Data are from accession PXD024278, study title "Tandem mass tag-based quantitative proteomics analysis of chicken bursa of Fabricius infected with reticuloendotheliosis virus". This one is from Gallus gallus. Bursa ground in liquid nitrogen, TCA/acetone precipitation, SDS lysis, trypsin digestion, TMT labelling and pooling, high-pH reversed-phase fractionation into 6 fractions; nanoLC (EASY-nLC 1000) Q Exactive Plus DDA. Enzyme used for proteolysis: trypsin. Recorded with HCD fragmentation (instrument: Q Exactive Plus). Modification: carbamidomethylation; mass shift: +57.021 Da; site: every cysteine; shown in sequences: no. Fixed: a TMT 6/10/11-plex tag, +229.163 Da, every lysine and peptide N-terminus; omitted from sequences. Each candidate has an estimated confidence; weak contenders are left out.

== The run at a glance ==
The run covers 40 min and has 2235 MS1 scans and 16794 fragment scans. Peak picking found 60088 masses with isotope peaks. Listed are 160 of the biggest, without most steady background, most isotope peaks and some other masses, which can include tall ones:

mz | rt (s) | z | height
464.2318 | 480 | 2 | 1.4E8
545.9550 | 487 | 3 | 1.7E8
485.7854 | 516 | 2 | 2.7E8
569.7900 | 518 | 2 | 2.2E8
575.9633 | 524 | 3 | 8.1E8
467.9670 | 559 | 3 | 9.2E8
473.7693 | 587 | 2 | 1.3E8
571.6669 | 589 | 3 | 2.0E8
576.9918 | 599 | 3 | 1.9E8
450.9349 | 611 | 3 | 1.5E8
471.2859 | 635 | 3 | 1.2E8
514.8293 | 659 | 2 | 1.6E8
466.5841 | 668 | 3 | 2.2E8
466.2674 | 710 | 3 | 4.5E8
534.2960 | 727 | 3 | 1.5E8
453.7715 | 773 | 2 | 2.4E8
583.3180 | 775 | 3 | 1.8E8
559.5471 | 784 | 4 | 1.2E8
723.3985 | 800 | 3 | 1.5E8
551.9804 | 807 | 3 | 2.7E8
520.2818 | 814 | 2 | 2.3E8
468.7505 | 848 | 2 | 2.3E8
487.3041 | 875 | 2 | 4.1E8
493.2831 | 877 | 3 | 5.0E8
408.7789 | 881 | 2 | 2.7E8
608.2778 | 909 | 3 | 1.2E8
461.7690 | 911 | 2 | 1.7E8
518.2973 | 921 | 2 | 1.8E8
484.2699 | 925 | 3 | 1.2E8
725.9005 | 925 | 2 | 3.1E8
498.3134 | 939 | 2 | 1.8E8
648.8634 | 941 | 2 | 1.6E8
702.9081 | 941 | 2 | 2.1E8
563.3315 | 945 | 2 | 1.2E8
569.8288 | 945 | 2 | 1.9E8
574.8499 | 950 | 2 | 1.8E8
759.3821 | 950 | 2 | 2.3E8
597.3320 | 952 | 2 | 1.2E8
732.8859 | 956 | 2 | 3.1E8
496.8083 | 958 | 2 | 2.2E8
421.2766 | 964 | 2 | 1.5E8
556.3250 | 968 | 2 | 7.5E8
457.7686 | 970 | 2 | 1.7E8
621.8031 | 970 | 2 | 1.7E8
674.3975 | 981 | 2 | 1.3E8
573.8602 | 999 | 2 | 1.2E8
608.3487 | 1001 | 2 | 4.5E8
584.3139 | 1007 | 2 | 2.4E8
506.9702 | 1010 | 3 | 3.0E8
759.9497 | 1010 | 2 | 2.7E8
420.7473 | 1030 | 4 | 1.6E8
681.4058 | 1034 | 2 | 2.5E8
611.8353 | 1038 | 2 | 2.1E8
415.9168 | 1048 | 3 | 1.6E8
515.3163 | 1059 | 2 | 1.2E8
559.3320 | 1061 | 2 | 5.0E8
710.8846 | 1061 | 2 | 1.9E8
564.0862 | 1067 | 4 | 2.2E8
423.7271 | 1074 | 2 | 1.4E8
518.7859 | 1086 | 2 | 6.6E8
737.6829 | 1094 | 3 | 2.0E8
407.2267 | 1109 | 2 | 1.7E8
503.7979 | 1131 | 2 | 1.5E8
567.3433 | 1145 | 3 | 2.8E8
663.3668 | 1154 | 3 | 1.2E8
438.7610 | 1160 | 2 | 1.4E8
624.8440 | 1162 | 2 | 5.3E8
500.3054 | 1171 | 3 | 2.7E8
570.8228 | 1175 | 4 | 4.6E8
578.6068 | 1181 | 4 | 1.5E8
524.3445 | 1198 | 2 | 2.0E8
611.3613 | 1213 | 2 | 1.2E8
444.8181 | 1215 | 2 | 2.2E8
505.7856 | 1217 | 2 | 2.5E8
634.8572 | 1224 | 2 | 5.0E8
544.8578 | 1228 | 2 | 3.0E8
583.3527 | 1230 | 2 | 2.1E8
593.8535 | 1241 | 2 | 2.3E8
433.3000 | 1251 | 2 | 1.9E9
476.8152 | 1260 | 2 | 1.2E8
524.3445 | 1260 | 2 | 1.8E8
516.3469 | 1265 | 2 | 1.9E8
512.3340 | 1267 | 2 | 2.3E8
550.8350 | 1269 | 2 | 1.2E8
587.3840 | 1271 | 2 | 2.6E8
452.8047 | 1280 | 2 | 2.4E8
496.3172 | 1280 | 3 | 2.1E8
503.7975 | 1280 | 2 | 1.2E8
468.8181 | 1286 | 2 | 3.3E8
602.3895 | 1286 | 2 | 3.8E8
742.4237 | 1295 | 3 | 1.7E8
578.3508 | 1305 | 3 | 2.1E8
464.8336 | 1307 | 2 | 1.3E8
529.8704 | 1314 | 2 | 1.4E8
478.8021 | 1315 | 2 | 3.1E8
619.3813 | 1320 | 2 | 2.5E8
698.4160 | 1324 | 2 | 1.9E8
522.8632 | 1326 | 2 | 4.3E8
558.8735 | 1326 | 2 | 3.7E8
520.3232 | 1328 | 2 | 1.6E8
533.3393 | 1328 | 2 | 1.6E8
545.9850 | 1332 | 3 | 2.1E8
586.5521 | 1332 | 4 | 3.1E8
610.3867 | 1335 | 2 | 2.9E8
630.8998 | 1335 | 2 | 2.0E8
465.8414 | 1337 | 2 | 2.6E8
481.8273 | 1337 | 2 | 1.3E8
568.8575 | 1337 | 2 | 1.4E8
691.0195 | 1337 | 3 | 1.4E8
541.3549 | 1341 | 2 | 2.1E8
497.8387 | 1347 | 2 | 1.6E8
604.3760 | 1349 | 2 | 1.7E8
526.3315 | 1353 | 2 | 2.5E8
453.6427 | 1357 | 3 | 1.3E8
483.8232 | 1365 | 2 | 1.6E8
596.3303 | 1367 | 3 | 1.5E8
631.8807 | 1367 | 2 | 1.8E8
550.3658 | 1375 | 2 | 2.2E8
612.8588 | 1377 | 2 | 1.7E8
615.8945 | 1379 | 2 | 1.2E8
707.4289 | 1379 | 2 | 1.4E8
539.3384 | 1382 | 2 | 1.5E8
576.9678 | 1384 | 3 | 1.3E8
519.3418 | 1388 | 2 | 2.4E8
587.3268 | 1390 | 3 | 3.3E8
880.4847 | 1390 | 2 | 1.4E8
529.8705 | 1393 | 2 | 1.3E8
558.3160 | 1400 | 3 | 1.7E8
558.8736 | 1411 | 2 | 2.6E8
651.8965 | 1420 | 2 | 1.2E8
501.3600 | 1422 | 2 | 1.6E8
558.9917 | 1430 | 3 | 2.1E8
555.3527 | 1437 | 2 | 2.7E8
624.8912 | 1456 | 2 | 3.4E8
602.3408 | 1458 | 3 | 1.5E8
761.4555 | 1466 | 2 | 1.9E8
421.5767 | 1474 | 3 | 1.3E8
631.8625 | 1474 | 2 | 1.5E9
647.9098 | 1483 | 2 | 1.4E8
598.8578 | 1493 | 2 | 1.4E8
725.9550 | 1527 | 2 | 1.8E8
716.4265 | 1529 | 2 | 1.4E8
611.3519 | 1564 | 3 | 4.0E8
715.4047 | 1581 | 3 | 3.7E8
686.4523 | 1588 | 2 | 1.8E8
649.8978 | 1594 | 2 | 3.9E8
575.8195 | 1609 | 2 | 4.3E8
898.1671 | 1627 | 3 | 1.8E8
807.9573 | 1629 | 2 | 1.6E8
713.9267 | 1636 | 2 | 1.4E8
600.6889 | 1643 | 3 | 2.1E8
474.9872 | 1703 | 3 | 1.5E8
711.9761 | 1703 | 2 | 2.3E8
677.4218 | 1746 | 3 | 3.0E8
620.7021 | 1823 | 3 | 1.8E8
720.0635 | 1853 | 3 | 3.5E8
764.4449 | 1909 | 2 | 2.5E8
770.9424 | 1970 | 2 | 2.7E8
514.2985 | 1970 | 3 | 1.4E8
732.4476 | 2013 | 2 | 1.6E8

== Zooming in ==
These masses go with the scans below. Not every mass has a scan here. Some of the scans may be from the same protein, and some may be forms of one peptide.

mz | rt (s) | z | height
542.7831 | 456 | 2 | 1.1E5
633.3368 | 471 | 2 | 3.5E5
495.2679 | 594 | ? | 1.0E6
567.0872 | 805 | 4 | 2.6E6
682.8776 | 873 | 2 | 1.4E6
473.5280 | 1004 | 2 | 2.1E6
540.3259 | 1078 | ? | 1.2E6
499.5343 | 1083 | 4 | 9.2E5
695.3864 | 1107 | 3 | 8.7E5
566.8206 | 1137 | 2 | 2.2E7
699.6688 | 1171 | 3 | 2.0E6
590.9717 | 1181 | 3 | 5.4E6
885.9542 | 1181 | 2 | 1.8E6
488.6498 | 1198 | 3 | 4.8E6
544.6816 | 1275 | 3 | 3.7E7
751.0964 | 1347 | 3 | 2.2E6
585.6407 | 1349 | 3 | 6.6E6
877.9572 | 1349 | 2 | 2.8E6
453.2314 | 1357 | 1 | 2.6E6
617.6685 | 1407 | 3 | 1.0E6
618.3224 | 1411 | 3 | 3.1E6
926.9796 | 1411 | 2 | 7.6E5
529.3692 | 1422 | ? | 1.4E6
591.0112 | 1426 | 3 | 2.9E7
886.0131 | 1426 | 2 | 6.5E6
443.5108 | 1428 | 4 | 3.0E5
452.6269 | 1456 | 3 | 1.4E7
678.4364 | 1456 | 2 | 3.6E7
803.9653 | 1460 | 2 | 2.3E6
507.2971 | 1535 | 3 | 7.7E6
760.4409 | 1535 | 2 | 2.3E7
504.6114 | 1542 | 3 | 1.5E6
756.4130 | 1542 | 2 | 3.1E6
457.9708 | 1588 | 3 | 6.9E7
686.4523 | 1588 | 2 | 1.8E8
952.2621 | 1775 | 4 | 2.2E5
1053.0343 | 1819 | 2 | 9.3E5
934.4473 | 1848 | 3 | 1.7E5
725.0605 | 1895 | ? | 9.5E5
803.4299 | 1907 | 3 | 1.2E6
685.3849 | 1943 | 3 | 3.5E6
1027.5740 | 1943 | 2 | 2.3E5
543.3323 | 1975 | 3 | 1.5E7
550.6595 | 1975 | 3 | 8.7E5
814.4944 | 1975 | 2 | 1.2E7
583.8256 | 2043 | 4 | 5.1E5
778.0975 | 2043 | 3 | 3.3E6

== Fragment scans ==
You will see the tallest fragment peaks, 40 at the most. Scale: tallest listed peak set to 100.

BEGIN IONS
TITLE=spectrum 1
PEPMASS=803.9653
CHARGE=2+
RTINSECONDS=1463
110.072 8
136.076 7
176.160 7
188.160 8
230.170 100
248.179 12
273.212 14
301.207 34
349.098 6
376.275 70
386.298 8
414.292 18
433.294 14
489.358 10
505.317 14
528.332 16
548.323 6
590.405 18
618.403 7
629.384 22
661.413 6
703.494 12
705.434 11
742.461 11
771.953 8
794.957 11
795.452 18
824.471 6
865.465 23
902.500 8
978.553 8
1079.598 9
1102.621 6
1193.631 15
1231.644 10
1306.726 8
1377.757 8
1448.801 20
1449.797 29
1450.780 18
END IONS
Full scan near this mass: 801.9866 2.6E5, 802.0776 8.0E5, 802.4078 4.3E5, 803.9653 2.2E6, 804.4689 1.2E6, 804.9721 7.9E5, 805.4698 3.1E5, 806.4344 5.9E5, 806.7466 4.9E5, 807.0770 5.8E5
Proposed sequence: AINTICSLEK (very high)
From: Anaphase promoting complex subunit 7 (ANAPC7, A0A8V1A932)
Peak labels:
ion	m/z
y1	376.275
y2	505.317
y3	618.403
y4	705.434
y5	865.465
y6	978.553
y7	1079.598
y8	1193.631
y9	1306.726
b1	301.207
b2	414.292
b3	528.332
b4	629.384
b5	742.461
b6	902.500
b8	1102.621
b9	1231.644
a1	273.212
a2	386.298
precursor-H2O++	794.957
precursor-NH3++	795.452
tag ion	230.170

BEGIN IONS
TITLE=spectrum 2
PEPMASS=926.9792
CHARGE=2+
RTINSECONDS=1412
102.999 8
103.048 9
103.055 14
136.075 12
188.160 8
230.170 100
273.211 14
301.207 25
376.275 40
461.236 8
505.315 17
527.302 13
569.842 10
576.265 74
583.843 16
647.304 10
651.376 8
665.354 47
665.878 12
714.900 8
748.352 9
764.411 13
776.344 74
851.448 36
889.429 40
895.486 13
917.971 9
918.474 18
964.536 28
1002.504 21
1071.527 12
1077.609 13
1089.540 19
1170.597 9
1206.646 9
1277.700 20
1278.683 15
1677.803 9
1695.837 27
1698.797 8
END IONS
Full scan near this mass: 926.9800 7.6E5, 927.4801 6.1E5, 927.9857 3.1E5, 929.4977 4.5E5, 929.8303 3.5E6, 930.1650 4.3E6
Proposed sequence: ACDAEILSVCEK (very high)
From: Amidase domain-containing protein (FAAHL, A0A8V1A316)
Peak labels:
ion	m/z
y1	376.275
y2	505.315
y3	665.354
y4	764.411
y5	851.448
y6	964.536
y7	1077.609
y8	1206.646
y9	1277.700
b1	301.207
b2	461.236
b3	576.265
b4	647.304
b5	776.344
b6	889.429
b7	1002.504
b8	1089.540
b8-H2O	1071.527
b9-H2O	1170.597
a1	273.211
a5	748.352
precursor-H2O++	917.971
precursor-NH3++	918.474
tag ion	230.170

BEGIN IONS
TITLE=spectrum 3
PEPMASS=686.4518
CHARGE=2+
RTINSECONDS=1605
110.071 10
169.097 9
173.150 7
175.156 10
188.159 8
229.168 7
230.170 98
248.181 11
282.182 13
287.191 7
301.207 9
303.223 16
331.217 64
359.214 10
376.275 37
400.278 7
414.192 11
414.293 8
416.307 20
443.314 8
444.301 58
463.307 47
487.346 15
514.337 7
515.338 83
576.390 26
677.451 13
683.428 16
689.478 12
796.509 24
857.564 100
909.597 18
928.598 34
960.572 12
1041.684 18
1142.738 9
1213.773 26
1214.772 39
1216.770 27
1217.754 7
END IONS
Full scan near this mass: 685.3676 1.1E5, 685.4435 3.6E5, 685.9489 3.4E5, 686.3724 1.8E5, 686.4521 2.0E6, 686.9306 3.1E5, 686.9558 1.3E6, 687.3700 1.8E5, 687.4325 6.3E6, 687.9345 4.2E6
Proposed sequence: TIAPALISK (very high)
From: Alpha-enolase (ENO1, P51913)
Peak labels:
ion	m/z
y1	376.275
y2	463.307
y3	576.390
y4	689.478
y6	857.564
y7	928.598
y8	1041.684
b1	331.217
b2	444.301
b3	515.338
b5	683.428
b6	796.509
b7	909.597
a1	303.223
a2	416.307
a3	487.346
precursor-H2O++	677.451
int. AP	169.097
int. IAP	282.182
tag ion	230.170

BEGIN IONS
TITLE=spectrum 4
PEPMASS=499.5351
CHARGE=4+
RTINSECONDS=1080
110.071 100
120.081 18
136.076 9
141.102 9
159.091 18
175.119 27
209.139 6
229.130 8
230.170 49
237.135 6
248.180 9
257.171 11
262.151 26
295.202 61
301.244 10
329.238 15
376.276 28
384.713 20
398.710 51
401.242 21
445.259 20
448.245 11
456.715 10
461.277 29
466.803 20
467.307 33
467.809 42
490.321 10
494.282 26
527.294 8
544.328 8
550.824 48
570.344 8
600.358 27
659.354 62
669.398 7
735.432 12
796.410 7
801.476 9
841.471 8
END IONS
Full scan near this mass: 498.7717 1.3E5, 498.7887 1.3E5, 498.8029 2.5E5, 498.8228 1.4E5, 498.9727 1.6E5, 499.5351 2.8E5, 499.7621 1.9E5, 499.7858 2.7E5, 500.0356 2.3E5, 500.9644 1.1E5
Proposed sequence: SQVDHVIWPDGKR (very high)
From: Adenosylhomocysteinase like 2 (AHCYL2, A0A8V0XM35)
Peak labels:
ion	m/z
y1	175.119
y3++	295.202
y5	801.476
y5++	401.242
y6++	494.282
y7++	550.824
y8++	600.358
b2	445.259
b3	544.328
b4	659.354
b5	796.410
b5++	398.710
b6++	448.245
int. HV-CO	209.139
int. HV	237.135
imm H	110.071
imm W	159.091
tag ion	230.170

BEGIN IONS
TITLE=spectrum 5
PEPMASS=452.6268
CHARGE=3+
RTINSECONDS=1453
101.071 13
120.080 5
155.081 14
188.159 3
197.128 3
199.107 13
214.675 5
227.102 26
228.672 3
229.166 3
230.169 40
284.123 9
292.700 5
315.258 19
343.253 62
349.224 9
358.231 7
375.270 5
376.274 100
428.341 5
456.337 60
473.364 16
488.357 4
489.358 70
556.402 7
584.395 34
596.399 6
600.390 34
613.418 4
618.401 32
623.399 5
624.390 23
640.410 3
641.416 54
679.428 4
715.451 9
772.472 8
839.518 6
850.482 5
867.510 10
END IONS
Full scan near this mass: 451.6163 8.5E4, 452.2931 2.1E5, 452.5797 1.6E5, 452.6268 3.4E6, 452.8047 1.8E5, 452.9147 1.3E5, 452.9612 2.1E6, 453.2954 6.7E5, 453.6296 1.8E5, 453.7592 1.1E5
Proposed sequence: IIQGPEIK (very high)
From: Periostin (POSTN, A0A3Q2U321)
Peak labels:
ion	m/z
y1	376.274
y2	489.358
y3	618.401
y4	715.451
y4++	358.231
y5	772.472
b1	343.253
b2	456.337
b3	584.395
b4	641.416
b6	867.510
y3-H2O	600.390
y4-H2O++	349.224
b4-H2O	623.399
b4-NH3	624.390
b6-NH3	850.482
a1	315.258
a2	428.341
a3	556.402
a4	613.418
a6	839.518
int. GP	155.081
int. PE-CO	199.107
int. PE	227.102
int. GPE	284.123
imm Q	101.071
tag ion	230.169

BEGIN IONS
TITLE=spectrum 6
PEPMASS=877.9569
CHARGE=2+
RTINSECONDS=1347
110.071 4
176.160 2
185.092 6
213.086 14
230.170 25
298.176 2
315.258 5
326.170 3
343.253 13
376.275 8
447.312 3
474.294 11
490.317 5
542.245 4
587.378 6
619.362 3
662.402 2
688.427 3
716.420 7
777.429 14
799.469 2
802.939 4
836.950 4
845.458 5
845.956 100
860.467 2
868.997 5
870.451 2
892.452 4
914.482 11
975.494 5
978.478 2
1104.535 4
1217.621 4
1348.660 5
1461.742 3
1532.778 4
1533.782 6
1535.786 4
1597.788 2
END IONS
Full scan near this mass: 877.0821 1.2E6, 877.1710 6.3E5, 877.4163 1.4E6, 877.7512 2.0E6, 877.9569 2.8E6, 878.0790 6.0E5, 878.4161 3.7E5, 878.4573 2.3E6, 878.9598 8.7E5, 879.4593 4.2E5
Proposed sequence: LMLEM(ox)DGTENK (very high)
From: Alpha-enolase (ENO1, P51913) (or a close relative)
Peak labels:
ion	m/z
y1	376.275
y2	490.317
y3	619.362
y5	777.429
y6	892.452
b1	343.253
b2	474.294
b3	587.378
b4	716.420
b6	978.478
y7-CH4SO	975.494
y8-CH4SO	1104.535
y9-CH4SO	1217.621
y10-CH4SO	1348.660
b6-CH4SO	914.482
a1	315.258
a4	688.427
precursor-CH4SO++	845.956
tag ion	230.170

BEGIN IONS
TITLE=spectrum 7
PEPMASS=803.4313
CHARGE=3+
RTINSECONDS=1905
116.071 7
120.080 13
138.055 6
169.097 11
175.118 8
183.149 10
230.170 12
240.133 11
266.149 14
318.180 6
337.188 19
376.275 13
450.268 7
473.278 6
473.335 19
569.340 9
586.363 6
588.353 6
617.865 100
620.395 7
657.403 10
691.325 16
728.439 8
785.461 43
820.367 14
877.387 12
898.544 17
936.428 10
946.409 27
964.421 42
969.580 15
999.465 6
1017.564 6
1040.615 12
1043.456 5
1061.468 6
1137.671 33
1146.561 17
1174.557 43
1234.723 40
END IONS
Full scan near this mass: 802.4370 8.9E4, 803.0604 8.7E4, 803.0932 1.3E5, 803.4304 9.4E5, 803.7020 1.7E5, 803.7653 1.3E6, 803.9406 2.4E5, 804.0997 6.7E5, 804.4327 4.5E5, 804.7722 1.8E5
Proposed sequence: ACTEEGSPLPPAALGAALGQLR (very high)
From: Choline/carnitine acyltransferase domain-containing protein (LOC121108659, A0A8V0X299)
Peak labels:
ion	m/z
y1	175.118
y4	473.278
y5	586.363
y6	657.403
y7	728.439
y8	785.461
y9	898.544
y10	969.580
y11	1040.615
y12	1137.671
y12++	569.340
y13	1234.723
y13++	617.865
b4	691.325
b5	820.367
b6	877.387
b7	964.421
b8	1061.468
b9	1174.557
b7-H2O	946.409
b8-H2O	1043.456
a7	936.428
a9	1146.561
int. PA	169.097
int. PAA	240.133
int. PPA	266.149
int. PPAA	337.188
int. PPAAL	450.268
tag ion	230.170

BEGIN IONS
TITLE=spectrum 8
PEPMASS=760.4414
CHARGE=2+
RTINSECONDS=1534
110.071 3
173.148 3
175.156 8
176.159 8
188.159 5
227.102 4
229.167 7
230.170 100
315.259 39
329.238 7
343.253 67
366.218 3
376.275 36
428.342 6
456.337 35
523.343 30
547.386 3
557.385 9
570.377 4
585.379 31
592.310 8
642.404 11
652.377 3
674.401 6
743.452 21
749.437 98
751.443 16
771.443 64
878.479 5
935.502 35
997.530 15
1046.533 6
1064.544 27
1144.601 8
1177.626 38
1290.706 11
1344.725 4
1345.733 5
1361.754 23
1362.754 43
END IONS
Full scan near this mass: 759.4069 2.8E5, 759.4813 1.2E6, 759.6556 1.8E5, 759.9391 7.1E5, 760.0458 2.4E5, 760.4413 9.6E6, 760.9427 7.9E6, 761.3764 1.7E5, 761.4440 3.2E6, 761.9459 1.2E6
Proposed sequence: IIEGEPEFK (very high)
From: Periostin (POSTN, A0A3Q2U321)
Peak labels:
ion	m/z
y1	376.275
y2	523.343
y4	749.437
y5	878.479
y6	935.502
y7	1064.544
y8	1177.626
b1	343.253
b2	456.337
b3	585.379
b4	642.404
b5	771.443
b7	997.530
b8	1144.601
y4-H2O++	366.218
y7-H2O	1046.533
a1	315.259
a2	428.342
a3	557.385
a5	743.452
int. EP	227.102
tag ion	230.170

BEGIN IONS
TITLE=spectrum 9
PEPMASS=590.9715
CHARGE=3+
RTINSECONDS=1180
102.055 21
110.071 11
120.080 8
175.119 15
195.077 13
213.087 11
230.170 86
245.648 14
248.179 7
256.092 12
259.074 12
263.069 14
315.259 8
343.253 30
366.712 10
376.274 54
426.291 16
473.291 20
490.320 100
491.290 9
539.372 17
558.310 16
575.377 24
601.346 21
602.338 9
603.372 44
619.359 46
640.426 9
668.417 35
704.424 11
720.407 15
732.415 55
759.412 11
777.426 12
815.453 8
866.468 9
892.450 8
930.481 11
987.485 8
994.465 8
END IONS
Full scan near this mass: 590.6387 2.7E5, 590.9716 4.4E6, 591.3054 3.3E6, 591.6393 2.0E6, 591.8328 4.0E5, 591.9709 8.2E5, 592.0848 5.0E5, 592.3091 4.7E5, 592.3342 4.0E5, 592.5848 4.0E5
Relative to scan 6, this peptide measures about 15.99 Da heavier. The peaks in common include scan 6's b1, y1, y2, y3, y5 and y6. Shifted by that mass: scan 6's b3 to 603.372, b4 to 732.415, b6 to 994.465.
Proposed sequence: LM(ox)LEM(ox)DGTENK (very high)
From: Alpha-enolase (ENO1, P51913) (or a close relative)
Peak labels:
ion	m/z
y1	376.274
y2	490.320
y3	619.359
y4	720.407
y5	777.426
y6	892.450
b1	343.253
b3	603.372
b4	732.415
b6	994.465
y2-NH3	473.291
y3-H2O	601.346
y3-NH3	602.338
y5-H2O	759.412
b2-CH4SO	426.291
b3-CH4SO	539.372
b4-CH4SO	668.417
b5-CH4SO	815.453
b6-CH4SO	930.481
a1	315.259
a3	575.377
int. M(ox)D	263.069
imm E	102.055
tag ion	230.170

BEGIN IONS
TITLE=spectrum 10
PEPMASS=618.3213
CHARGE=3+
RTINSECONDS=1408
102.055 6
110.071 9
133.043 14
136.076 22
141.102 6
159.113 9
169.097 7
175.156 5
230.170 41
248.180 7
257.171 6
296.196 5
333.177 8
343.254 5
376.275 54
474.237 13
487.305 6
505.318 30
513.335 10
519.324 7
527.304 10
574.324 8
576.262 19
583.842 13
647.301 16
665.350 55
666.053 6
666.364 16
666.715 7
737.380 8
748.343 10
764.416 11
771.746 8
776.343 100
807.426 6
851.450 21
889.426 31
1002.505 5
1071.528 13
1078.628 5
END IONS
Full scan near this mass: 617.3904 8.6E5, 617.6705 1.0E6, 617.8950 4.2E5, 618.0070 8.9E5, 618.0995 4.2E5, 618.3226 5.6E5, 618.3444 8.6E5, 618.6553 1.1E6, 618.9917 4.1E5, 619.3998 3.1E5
Same neutral mass as scan 2, in a different charge state and at about the same time. Recurring here: scan 2's b5, b6, b7, y1, y2, y3, y4 and y5.
Proposed sequence: ACDAEILSVCEK (very high)
From: Amidase domain-containing protein (FAAHL, A0A8V1A316)
Peak labels:
ion	m/z
y1	376.275
y2	505.318
y3	665.350
y3++	333.177
y4	764.416
y5	851.450
b3	576.262
b4	647.301
b5	776.343
b6	889.426
b7	1002.505
y2-H2O	487.305
b8-H2O	1071.528
a5	748.343
imm E	102.055
imm C(cam)	133.043
tag ion	230.170

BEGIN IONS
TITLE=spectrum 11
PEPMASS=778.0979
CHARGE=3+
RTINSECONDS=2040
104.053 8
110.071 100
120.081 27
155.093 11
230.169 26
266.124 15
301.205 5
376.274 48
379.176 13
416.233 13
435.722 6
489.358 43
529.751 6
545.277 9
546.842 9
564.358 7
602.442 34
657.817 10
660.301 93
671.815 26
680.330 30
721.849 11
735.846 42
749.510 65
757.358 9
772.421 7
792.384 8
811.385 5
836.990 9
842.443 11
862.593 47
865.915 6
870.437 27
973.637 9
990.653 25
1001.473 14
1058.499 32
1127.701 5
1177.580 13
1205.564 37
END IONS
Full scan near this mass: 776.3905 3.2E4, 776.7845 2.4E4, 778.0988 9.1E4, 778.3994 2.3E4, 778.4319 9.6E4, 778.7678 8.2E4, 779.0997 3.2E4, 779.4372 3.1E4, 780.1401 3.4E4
Proposed sequence: ADEDPIMGFHQIFLLK (very high)
From: Nuclear transport factor 2 (NUTF2, F1NLL4)
Peak labels:
ion	m/z
y1	376.274
y2	489.358
y3	602.442
y4	749.510
y5	862.593
y6	990.653
y7	1127.701
y7++	564.358
y12++	836.990
b1	301.205
b2	416.233
b3	545.277
b4	660.301
b5	757.358
b6	870.437
b7	1001.473
b8	1058.499
b9	1205.564
b10++	671.815
b11++	735.846
b12++	792.384
b13++	865.915
a6	842.443
precursor-NH3+++	772.421
int. HQ	266.124
imm M	104.053
imm H	110.071
imm F	120.081
tag ion	230.169

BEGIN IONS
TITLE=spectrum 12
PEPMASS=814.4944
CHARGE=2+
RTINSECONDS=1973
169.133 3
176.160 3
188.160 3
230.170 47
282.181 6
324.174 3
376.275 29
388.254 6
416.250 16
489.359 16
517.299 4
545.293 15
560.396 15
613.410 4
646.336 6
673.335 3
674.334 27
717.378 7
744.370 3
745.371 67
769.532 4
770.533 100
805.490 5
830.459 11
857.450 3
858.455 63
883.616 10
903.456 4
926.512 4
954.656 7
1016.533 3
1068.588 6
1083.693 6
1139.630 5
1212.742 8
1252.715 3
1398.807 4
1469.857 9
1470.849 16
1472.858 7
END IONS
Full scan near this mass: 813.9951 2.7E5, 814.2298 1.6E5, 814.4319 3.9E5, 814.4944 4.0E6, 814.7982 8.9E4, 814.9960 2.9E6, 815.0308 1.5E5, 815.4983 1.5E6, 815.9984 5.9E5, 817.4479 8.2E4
Proposed sequence: WEEAIPLALK (very high)
From: Leukotriene A(4) hydrolase (RCJMB04_17k12, Q5ZJJ6)
Peak labels:
ion	m/z
y1	376.275
y2	489.359
y3	560.396
y5	770.533
y6	883.616
y7	954.656
y8	1083.693
y9	1212.742
b1	416.250
b2	545.293
b3	674.334
b4	745.371
b5	858.455
b7	1068.588
b8	1139.630
b9	1252.715
a1	388.254
a2	517.299
a3	646.336
a4	717.378
a5	830.459
precursor-H2O++	805.490
int. AIP	282.181
tag ion	230.170

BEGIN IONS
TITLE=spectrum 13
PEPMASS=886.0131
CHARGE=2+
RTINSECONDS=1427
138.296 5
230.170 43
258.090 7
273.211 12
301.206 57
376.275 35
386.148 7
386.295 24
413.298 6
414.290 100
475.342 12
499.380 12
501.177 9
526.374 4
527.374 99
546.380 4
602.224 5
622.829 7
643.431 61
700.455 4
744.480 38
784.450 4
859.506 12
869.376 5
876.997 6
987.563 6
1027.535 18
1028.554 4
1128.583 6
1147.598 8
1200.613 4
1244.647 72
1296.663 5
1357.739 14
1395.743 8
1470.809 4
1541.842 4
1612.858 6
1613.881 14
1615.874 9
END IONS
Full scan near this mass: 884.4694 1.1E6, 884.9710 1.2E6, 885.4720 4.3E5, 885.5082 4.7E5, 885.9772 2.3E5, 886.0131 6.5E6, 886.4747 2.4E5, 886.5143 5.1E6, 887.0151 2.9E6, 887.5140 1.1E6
Proposed sequence: AILPCQDTPAVK (very high)
From: Leukotriene A(4) hydrolase (RCJMB04_17k12, Q5ZJJ6)
Peak labels:
ion	m/z
y1	376.275
y2	475.342
y3	546.380
y4	643.431
y5	744.480
y6	859.506
y7	987.563
y8	1147.598
y9	1244.647
y9++	622.829
y10	1357.739
y11	1470.809
b1	301.206
b2	414.290
b3	527.374
b5	784.450
b7	1027.535
b8	1128.583
b11	1395.743
a1	273.211
a2	386.295
a3	499.380
precursor-H2O++	876.997
int. PC	258.090
int. PCQ	386.148
int. PCQD	501.177
int. PCQDT	602.224
tag ion	230.170

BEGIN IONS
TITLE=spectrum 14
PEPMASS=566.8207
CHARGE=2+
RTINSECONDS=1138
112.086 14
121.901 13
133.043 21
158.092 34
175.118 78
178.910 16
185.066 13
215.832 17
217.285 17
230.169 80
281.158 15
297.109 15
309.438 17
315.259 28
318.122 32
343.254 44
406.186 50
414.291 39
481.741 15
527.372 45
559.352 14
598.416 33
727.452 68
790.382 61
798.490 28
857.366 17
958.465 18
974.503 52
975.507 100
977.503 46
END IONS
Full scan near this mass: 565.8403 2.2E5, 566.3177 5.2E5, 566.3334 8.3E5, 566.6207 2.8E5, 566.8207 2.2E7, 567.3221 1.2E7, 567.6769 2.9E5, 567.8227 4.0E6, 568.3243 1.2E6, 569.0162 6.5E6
Proposed sequence: LALAEACR (very high)
From: Tripeptidyl-peptidase 2 (TPP2, A0A1D5P774)
Peak labels:
ion	m/z
y1	175.118
y3	406.186
y7	790.382
b1	343.254
b2	414.291
b3	527.372
b4	598.416
b5	727.452
b6	798.490
y1-NH3	158.092
y2-NH3	318.122
a1	315.259
imm R-NH3	112.086
imm C(cam)	133.043
tag ion	230.169

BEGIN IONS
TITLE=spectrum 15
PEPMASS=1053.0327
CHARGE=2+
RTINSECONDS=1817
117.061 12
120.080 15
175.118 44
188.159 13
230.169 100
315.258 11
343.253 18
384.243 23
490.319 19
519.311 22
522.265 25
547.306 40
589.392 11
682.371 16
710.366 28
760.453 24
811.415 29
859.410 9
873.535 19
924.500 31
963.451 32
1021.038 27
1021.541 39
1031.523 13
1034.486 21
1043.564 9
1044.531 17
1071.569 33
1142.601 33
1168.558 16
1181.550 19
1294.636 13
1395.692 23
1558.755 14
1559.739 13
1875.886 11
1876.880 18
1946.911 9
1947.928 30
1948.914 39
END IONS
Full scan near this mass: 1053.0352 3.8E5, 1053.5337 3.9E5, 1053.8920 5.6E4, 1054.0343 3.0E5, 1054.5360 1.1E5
Proposed sequence: PGYYTLFAPTNEAFER (very high)
From: Periostin (POSTN, A0A3Q2U321)
Peak labels:
ion	m/z
y1	175.118
y4	522.265
y8	963.451
y9	1034.486
y10	1181.550
y11	1294.636
y12	1395.692
y13	1558.755
b2	384.243
b3	547.306
b4	710.366
b5	811.415
b6	924.500
b7	1071.569
b8	1142.601
a3	519.311
a4	682.371
imm F	120.080
tag ion	230.169

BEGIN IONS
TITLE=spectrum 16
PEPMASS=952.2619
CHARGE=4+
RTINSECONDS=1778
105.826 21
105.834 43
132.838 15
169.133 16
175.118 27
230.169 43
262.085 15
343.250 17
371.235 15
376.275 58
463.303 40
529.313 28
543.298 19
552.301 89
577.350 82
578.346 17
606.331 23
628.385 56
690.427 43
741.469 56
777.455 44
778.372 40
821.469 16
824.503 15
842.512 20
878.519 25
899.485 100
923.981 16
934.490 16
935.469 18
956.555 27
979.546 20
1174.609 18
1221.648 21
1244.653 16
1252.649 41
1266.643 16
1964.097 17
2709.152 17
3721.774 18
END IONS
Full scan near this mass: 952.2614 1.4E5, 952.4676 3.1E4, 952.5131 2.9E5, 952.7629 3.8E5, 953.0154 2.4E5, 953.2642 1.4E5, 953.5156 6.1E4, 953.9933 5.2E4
Proposed sequence: GIEVLTNM(ox)AQPVELSDRETLLNSATTSLNSK (high)
From: T-complex protein 1 subunit delta (tcp-1 delta, Q9I8D6)
Peak labels:
ion	m/z
y1	376.275
y2	463.303
y3	577.350
y4	690.427
y5	777.455
y6	878.519
y7	979.546
y21++	1252.649
b3	529.313
b4	628.385
b5	741.469
b6	842.512
b7	956.555
b9	1174.609
b20++	1221.648
b6-H2O	824.503
int. NM(ox)	262.085
tag ion	230.169

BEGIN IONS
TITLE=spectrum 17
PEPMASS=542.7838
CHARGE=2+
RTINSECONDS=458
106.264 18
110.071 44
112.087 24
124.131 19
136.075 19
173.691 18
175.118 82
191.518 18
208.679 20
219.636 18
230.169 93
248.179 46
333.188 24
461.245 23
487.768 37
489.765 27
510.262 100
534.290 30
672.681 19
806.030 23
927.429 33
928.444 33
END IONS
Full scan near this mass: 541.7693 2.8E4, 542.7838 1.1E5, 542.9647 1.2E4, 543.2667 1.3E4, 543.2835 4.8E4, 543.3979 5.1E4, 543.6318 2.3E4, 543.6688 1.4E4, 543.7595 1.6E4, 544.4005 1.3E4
Proposed sequence: not identified

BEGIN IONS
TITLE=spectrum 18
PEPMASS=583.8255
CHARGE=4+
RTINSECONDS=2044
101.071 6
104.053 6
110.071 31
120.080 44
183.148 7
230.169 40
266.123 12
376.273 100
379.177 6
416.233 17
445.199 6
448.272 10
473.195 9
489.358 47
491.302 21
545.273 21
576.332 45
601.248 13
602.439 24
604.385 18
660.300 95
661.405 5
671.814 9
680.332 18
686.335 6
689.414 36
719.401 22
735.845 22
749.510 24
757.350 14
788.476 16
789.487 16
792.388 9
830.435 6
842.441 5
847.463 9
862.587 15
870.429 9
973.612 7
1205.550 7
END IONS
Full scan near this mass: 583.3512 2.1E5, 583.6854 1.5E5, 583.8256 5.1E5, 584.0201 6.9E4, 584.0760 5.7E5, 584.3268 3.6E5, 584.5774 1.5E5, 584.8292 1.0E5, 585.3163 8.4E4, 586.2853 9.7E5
The same neutral mass as scan 11, in a different charge state and at about the same time. Recurring here: that scan's b10++, b11++, b12++, y1, y2, y3, y4 and y5.
Proposed sequence: ADEDPIMGFHQIFLLK (very high)
From: Nuclear transport factor 2 (NUTF2, F1NLL4)
Peak labels:
ion	m/z
y1	376.273
y2	489.358
y3	602.439
y4	749.510
y5	862.587
y11++	788.476
b2	416.233
b3	545.273
b4	660.300
b5	757.350
b6	870.429
b9	1205.550
b10++	671.814
b11++	735.845
b12++	792.388
y6-NH3	973.612
a6	842.441
int. HQ	266.123
int. MGFH	473.195
imm Q	101.071
imm M	104.053
imm H	110.071
imm F	120.080
tag ion	230.169
Probable second peptide in the scan: FAQIVLQDLDK [z=3] - b2 448.272, y2 491.302, b3 576.332, y3 604.385, b4 689.414, y5 847.463

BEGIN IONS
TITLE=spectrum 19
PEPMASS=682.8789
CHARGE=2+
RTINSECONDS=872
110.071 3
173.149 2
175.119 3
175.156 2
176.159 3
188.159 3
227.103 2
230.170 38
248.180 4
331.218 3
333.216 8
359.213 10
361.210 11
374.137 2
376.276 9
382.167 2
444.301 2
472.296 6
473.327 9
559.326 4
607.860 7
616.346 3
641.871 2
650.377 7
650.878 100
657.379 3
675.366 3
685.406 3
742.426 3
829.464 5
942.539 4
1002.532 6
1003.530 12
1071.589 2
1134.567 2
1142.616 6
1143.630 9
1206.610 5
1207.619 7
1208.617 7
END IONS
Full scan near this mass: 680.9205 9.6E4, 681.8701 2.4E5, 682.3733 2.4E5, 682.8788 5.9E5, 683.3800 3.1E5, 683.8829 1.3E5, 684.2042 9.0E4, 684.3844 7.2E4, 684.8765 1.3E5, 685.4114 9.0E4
Proposed sequence: ELSGPM(ox)EK (high)
From: Adenosylhomocysteinase like 2 (AHCYL2, A0A8V0XM35)
Peak labels:
ion	m/z
y1	376.276
b1	359.213
b2	472.296
b3	559.326
b4	616.346
y4-CH4SO	685.406
y5-CH4SO	742.426
y6-CH4SO	829.464
y7-CH4SO	942.539
a1	331.218
a2	444.301
precursor-CH4SO++	650.878
tag ion	230.170

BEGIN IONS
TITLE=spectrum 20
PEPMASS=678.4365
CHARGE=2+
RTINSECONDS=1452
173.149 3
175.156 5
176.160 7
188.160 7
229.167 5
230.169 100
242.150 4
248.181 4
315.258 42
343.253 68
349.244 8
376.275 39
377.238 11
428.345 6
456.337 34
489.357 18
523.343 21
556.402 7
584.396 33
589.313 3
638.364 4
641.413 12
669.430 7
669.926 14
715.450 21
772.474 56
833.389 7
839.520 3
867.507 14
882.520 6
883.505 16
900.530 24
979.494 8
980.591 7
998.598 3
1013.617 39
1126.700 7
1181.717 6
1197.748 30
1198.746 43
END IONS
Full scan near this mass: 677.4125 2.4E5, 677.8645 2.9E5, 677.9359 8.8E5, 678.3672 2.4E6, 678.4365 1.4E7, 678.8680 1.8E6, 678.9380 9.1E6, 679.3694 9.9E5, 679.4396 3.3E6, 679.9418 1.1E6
The same neutral mass as scan 5, in a different charge state and at about the same time. The peaks in common include that scan's b2, b3, b4, b6, y1, y2, y4 and y5.
Proposed sequence: IIQGPEIK (very high)
From: Periostin (POSTN, A0A3Q2U321)
Peak labels:
ion	m/z
y1	376.275
y2	489.357
y4	715.450
y5	772.474
y6	900.530
y7	1013.617
b1	343.253
b2	456.337
b3	584.396
b4	641.413
b6	867.507
b7	980.591
y6-H2O	882.520
y6-NH3	883.505
a1	315.258
a2	428.345
a3	556.402
a6	839.520
precursor-H2O++	669.430
precursor-NH3++	669.926
int. IQ	242.150
tag ion	230.169

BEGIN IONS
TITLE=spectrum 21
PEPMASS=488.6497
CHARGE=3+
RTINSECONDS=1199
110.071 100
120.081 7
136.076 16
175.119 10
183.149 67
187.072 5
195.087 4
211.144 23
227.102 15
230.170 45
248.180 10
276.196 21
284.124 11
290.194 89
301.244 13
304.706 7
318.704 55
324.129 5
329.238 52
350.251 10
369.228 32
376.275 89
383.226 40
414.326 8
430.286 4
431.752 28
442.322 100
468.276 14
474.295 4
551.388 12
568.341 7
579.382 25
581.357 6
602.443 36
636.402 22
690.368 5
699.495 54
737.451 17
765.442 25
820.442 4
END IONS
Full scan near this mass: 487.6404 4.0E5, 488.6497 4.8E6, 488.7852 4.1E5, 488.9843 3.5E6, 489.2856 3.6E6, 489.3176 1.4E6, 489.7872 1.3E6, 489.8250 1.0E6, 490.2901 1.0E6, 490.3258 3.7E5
Proposed sequence: VIHGEPIIK (very high)
From: Periostin (POSTN, A0A3Q2U321)
Peak labels:
ion	m/z
y1	376.275
y3	602.443
y4	699.495
y4++	350.251
b1	329.238
b2	442.322
b3	579.382
b3++	290.194
b4	636.402
b4++	318.704
b5	765.442
b5++	383.226
b6++	431.752
a1	301.244
a2	414.326
a3	551.388
a5	737.451
int. PI-CO	183.149
int. GE	187.072
int. HG	195.087
int. PI	211.144
int. EP	227.102
int. GEP	284.124
int. HGE	324.129
imm H	110.071
tag ion	230.170

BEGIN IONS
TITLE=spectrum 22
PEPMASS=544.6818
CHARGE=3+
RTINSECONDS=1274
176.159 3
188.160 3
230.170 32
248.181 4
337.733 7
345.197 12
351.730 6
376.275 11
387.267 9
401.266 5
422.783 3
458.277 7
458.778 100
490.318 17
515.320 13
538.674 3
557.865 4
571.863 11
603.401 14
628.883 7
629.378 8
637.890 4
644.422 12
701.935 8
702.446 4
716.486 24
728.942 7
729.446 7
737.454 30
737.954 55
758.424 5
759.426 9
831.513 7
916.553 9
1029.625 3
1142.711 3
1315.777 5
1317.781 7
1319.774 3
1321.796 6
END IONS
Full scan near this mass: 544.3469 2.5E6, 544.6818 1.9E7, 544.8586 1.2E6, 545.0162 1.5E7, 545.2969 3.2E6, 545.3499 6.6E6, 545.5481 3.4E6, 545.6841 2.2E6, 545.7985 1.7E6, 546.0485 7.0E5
Proposed sequence: DKVDILNK (very high)
From: Leukotriene A(4) hydrolase (RCJMB04_17k12, Q5ZJJ6)
Peak labels:
ion	m/z
y1	376.275
y2	490.318
y3	603.401
y4	716.486
y5	831.513
y7++	644.422
b1	345.197
b2++	351.730
b3++	401.266
b4	916.553
b4++	458.778
b5	1029.625
b5++	515.320
b6	1142.711
b6++	571.863
b7++	628.883
precursor-H2O+++	538.674
tag ion	230.170

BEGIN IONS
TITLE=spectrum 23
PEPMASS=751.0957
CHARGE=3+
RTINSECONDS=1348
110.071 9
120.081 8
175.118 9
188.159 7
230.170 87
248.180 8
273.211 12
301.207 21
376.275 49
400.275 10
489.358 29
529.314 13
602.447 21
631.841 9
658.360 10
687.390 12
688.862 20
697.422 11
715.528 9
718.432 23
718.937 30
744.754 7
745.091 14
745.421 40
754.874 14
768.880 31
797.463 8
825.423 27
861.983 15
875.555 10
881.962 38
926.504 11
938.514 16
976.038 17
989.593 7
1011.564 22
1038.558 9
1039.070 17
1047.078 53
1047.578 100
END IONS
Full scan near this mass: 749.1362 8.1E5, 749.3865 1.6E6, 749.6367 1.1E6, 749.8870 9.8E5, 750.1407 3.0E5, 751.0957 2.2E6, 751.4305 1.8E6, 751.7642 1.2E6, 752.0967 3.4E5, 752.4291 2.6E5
Proposed sequence: AVEEKSCNCLLLK (very high)
From: Alpha-enolase (ENO1, P51913)
Peak labels:
ion	m/z
y1	376.275
y2	489.358
y3	602.447
y4	715.528
y5	875.555
y6	989.593
y9++	797.463
y10++	861.983
y11++	926.504
y12++	976.038
b1	301.207
b2	400.275
b3	529.314
b4	658.360
b7++	631.841
b8++	688.862
b9++	768.880
b10++	825.423
b11++	881.962
b12++	938.514
a1	273.211
precursor-H2O+++	745.091
precursor-NH3+++	745.421
tag ion	230.170

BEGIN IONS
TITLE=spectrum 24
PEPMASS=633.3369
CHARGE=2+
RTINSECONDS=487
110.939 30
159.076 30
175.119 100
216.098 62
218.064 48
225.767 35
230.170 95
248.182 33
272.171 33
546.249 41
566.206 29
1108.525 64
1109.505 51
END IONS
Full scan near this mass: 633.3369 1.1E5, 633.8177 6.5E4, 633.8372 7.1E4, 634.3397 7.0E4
Proposed sequence: no peptide assigned

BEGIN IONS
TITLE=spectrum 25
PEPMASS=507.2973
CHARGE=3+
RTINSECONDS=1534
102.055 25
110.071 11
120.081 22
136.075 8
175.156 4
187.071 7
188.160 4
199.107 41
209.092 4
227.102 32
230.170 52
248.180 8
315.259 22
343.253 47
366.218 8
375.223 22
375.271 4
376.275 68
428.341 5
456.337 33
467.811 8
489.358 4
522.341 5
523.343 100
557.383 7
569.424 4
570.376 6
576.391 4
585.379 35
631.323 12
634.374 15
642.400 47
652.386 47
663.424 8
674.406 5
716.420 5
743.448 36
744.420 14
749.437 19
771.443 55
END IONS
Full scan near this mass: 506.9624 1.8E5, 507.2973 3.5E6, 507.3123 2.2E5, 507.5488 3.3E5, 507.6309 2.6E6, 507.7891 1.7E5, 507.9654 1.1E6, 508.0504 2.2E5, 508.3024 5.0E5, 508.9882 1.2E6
The same neutral mass as scan 8, at another charge and at about the same time. Shared peaks include that scan's b1, b2, b3, b4, b5, y1, y2 and y4.
Proposed sequence: IIEGEPEFK (very high)
From: Periostin (POSTN, A0A3Q2U321)
Peak labels:
ion	m/z
y1	376.275
y2	523.343
y3	652.386
y4	749.437
y4++	375.223
b1	343.253
b2	456.337
b3	585.379
b4	642.400
b5	771.443
y3-H2O	634.374
y4-H2O++	366.218
a1	315.259
a2	428.341
a3	557.383
a5	743.448
int. EG	187.071
int. EP-CO	199.107
int. EP-H2O	209.092
int. EP	227.102
imm E	102.055
imm F	120.081
tag ion	230.170

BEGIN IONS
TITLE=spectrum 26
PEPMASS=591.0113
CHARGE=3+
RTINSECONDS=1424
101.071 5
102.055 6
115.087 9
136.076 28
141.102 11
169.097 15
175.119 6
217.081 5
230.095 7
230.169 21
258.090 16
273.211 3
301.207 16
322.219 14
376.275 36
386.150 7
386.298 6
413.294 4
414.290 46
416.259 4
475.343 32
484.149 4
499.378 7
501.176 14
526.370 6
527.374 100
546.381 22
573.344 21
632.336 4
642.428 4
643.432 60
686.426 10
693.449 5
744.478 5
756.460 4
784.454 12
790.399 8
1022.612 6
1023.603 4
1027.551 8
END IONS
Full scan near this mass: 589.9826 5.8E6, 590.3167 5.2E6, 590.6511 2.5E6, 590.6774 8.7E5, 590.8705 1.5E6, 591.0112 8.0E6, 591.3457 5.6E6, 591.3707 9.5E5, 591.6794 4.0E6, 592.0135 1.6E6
Same neutral mass as scan 13, in a different charge state and at about the same time. Recurring here: scan 13's b3, b5, b7, y1, y2, y3, y4 and y5.
Proposed sequence: AILPCQDTPAVK (very high)
From: Leukotriene A(4) hydrolase (RCJMB04_17k12, Q5ZJJ6)
Peak labels:
ion	m/z
y1	376.275
y2	475.343
y3	546.381
y4	643.432
y4++	322.219
y5	744.478
b1	301.207
b2	414.290
b3	527.374
b5	784.454
b7	1027.551
a1	273.211
a2	386.298
a3	499.378
a5	756.460
int. PA-CO	141.102
int. PA	169.097
int. DT	217.081
int. PC-CO	230.095
int. PC	258.090
int. PCQ	386.150
int. PCQD	501.176
imm Q	101.071
tag ion	230.169
Probable second peptide in the scan: ITEIYEGTSEIQR [z=3] - y1 175.119, y3 416.259, b3 573.344, y5 632.336, b4 686.426, y7 790.399

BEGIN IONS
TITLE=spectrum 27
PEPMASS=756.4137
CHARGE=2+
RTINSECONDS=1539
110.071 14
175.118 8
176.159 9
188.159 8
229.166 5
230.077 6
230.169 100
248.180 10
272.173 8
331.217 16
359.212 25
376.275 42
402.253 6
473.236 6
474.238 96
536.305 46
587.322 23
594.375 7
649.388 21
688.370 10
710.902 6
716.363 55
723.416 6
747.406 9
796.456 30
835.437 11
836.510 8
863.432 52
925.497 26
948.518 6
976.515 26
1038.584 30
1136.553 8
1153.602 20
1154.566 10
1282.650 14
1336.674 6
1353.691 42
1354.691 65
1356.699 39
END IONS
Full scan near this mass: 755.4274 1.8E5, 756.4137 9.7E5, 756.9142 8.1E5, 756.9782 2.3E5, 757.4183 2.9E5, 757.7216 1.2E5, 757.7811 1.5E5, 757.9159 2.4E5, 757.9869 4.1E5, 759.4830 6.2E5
Proposed sequence: EDIEFICK (very high)
From: T-complex protein 1 subunit delta (tcp-1 delta, Q9I8D6)
Peak labels:
ion	m/z
y1	376.275
y2	536.305
y3	649.388
y4	796.456
y5	925.497
y6	1038.584
y7	1153.602
b1	359.212
b2	474.238
b3	587.322
b4	716.363
b5	863.432
b6	976.515
b7	1136.553
a1	331.217
a4	688.370
a5	835.437
a6	948.518
precursor-H2O++	747.406
tag ion	230.169

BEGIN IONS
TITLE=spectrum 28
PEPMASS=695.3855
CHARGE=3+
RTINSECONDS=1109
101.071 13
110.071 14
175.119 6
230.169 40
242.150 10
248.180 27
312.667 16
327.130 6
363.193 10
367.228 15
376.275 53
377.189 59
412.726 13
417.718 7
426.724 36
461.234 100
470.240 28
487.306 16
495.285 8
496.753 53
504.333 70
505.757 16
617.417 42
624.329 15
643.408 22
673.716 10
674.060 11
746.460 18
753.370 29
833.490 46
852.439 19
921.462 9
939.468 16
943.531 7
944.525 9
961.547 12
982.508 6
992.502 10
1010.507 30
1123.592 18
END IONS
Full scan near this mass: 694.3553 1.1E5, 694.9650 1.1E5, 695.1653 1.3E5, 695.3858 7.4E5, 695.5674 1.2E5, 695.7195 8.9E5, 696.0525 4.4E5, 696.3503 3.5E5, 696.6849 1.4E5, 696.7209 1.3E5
Proposed sequence: HQEEVSALQSEIQK (very high)
From: GRIP and coiled-coil domain-containing protein 1 (GCC1, A0A8V0XS87)
Peak labels:
ion	m/z
y1	376.275
y2	504.333
y3	617.417
y4	746.460
y5	833.490
y6	961.547
b1	367.228
b2	495.285
b3	624.329
b3++	312.667
b4	753.370
b4++	377.189
b5	852.439
b5++	426.724
b6	939.468
b6++	470.240
b7	1010.507
b7++	505.757
b8	1123.592
y2-NH3	487.306
y6-H2O	943.531
y6-NH3	944.525
b5-H2O++	417.718
b6-H2O	921.462
b6-H2O++	461.234
b7-H2O	992.502
b7-H2O++	496.753
a7	982.508
int. LQ	242.150
imm Q	101.071
imm H	110.071
tag ion	230.169

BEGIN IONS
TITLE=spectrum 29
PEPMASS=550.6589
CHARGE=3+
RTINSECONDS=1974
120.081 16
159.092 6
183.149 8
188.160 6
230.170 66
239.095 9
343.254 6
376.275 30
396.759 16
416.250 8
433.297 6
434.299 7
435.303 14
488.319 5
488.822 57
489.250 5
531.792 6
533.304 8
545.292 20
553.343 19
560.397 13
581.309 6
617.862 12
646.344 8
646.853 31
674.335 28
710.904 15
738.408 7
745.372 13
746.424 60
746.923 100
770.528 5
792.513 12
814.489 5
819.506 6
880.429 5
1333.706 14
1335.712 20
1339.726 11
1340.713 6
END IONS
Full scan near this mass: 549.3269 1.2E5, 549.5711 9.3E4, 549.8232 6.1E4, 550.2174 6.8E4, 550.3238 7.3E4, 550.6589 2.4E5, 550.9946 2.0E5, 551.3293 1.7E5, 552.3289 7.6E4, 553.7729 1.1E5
Proposed sequence: unassigned

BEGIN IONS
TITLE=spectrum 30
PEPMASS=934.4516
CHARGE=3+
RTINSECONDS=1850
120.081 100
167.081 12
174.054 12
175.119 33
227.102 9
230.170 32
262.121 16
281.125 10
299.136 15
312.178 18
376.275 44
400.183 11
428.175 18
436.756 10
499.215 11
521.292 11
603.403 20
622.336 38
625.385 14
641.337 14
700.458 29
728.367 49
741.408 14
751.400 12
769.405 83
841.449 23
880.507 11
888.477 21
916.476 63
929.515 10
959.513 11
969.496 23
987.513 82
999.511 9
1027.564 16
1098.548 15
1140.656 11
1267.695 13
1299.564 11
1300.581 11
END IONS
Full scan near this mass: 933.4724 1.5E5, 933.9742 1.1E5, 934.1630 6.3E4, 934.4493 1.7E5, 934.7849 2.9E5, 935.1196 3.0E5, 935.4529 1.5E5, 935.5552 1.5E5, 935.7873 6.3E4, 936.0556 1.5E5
Proposed sequence: GSFTFFAPSNEAW(diox)EQLSSEIHR (moderate)
From: Periostin (POSTN, A0A3Q2U321), if the peptide is right
Peak labels:
ion	m/z
y1	175.119
y2	312.178
y5	641.337
y6	728.367
y7	841.449
y9	1098.548
b3	521.292
b4	622.336
b5	769.405
b6	916.476
b7	987.513
b5-H2O	751.400
a5	741.408
a6	888.477
a7	959.513
int. PSN-H2O	281.125
int. PSN	299.136
int. PSNE	428.175
int. PSNEA	499.215
imm F	120.081
tag ion	230.170

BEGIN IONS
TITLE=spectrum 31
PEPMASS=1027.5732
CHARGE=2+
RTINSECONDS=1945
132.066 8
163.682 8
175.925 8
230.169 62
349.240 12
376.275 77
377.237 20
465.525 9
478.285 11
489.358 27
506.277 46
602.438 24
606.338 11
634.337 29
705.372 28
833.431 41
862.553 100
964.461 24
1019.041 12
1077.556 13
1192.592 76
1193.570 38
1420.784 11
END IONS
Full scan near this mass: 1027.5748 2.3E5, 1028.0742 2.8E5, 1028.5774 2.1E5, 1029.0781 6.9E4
Proposed sequence: FEQAQMLDPYLIK (very high)
From: Anaphase promoting complex subunit 7 (ANAPC7, A0A8V1A932)
Peak labels:
ion	m/z
y1	376.275
y2	489.358
y3	602.438
y5	862.553
y10	1420.784
b1	377.237
b2	506.277
b3	634.337
b4	705.372
b5	833.431
b6	964.461
b7	1077.556
b8	1192.592
a1	349.240
a2	478.285
a3	606.338
precursor-NH3++	1019.041
tag ion	230.169

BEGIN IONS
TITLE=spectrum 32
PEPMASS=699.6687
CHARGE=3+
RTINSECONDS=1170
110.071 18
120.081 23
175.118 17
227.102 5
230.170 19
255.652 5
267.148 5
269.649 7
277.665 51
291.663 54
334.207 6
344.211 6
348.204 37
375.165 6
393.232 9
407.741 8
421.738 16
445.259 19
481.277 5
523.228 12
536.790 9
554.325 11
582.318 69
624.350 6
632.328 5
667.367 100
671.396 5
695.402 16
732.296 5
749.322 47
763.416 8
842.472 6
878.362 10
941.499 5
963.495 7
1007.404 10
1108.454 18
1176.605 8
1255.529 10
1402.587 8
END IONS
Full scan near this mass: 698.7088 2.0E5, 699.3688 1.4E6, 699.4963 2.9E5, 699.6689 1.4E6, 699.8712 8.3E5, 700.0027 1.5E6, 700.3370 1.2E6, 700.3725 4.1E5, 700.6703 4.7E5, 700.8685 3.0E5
Proposed sequence: NTHIFFTEEPETSCR (very high)
From: Trimethylguanosine synthase (TGS1, A0A8V0XK79)
Peak labels:
ion	m/z
y1	175.118
y4	523.228
y6	749.322
y6++	375.165
y7	878.362
y8	1007.404
y9	1108.454
y10	1255.529
y11	1402.587
b1	344.211
b2	445.259
b3	582.318
b3++	291.663
b4	695.402
b4++	348.204
b5	842.472
b5++	421.738
y6-NH3	732.296
b7-H2O++	536.790
a3	554.325
int. EP	227.102
imm H	110.071
imm F	120.081
tag ion	230.170

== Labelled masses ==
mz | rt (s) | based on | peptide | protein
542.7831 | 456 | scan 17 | no label | -
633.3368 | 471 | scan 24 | no label | -
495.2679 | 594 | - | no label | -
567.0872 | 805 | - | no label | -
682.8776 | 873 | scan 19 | ELSGPM(ox)EK | AHCYL2
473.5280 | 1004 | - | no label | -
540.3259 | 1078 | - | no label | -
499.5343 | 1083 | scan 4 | SQVDHVIWPDGKR | AHCYL2
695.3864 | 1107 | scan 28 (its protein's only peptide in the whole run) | HQEEVSALQSEIQK | GCC1 (rests on one peptide)
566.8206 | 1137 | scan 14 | LALAEACR | TPP2
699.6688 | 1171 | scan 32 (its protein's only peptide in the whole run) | NTHIFFTEEPETSCR | TGS1 (rests on one peptide)
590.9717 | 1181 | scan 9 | LM(ox)LEM(ox)DGTENK | ENO1 (or a close relative)
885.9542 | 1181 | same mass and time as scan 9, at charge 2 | LM(ox)LEM(ox)DGTENK | ENO1 (or a close relative)
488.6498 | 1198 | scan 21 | VIHGEPIIK | POSTN
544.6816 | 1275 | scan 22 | DKVDILNK | Leukotriene A(4) hydrolase (Q5ZJJ6)
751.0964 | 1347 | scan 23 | AVEEKSCNCLLLK | ENO1
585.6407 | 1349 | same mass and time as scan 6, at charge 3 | LMLEM(ox)DGTENK | ENO1 (or a close relative)
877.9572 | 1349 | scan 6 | LMLEM(ox)DGTENK | ENO1 (or a close relative)
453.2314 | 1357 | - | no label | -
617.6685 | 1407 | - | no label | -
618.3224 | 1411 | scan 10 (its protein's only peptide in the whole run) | ACDAEILSVCEK | FAAHL (rests on one peptide)
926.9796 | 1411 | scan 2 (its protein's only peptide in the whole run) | ACDAEILSVCEK | FAAHL (rests on one peptide)
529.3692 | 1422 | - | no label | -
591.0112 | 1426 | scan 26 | AILPCQDTPAVK | Leukotriene A(4) hydrolase (Q5ZJJ6)
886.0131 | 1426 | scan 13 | AILPCQDTPAVK | Leukotriene A(4) hydrolase (Q5ZJJ6)
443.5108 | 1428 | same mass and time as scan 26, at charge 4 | AILPCQDTPAVK | Leukotriene A(4) hydrolase (Q5ZJJ6)
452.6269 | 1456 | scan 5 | IIQGPEIK | POSTN
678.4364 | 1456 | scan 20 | IIQGPEIK | POSTN
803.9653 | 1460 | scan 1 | AINTICSLEK | ANAPC7
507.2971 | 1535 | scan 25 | IIEGEPEFK | POSTN
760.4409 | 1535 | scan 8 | IIEGEPEFK | POSTN
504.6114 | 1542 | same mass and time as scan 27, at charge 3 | EDIEFICK | tcp-1 delta
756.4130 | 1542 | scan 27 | EDIEFICK | tcp-1 delta
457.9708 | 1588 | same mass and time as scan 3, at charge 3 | TIAPALISK | ENO1
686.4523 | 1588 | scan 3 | TIAPALISK | ENO1
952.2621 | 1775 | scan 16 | GIEVLTNM(ox)AQPVELSDRETLLNSATTSLNSK | tcp-1 delta
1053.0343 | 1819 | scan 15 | PGYYTLFAPTNEAFER | POSTN
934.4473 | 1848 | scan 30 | GSFTFFAPSNEAW(diox)EQLSSEIHR (uncertain) | POSTN, if the peptide is right
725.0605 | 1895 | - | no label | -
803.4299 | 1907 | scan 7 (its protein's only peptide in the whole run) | ACTEEGSPLPPAALGAALGQLR | Choline/carnitine acyltransferase domain-containing protein (A0A8V0X299) (rests on one peptide)
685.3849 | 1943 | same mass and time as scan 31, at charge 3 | FEQAQMLDPYLIK | ANAPC7
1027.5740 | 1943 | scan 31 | FEQAQMLDPYLIK | ANAPC7
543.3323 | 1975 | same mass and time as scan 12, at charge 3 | WEEAIPLALK | Leukotriene A(4) hydrolase (Q5ZJJ6)
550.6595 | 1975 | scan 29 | no label | -
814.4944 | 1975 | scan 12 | WEEAIPLALK | Leukotriene A(4) hydrolase (Q5ZJJ6)
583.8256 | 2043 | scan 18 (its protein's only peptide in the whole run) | ADEDPIMGFHQIFLLK | NUTF2 (rests on one peptide)
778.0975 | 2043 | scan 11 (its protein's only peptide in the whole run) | ADEDPIMGFHQIFLLK | NUTF2 (rests on one peptide)

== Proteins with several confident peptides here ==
- Scans 1 and 31: 2 peptides of Anaphase promoting complex subunit 7 (ANAPC7, A0A8V1A932). These scans cover residues 220-229 and 260-272 of its 563 residues.
- Scans 3, 6, 9 and 23: 3 peptides of Alpha-enolase (ENO1, P51913). These scans cover residues 72-80, 93-103 and 331-343 of its 434 residues. 1 of the peptides could also come from a close relative.
- Scans 4 and 19: 2 peptides of Adenosylhomocysteinase like 2 (AHCYL2, A0A8V0XM35). These scans cover residues 14-21 and 492-504 of its 601 residues.
- Scans 5, 8, 15, 20, 21 and 25: 4 peptides of Periostin (POSTN, A0A3Q2U321). These scans cover residues 267-282, 696-704, 715-723 and 746-753 of its 857 residues. Scan 30 may belong here too.
- Scans 12, 13, 22 and 26: 3 peptides of Leukotriene A(4) hydrolase (RCJMB04_17k12, Q5ZJJ6). These scans cover residues 143-154, 435-442 and 548-557 of its 612 residues.
- Scans 16 and 27: 2 peptides of T-complex protein 1 subunit delta (tcp-1 delta, Q9I8D6). These scans cover residues 141-171 and 328-335 of its 536 residues.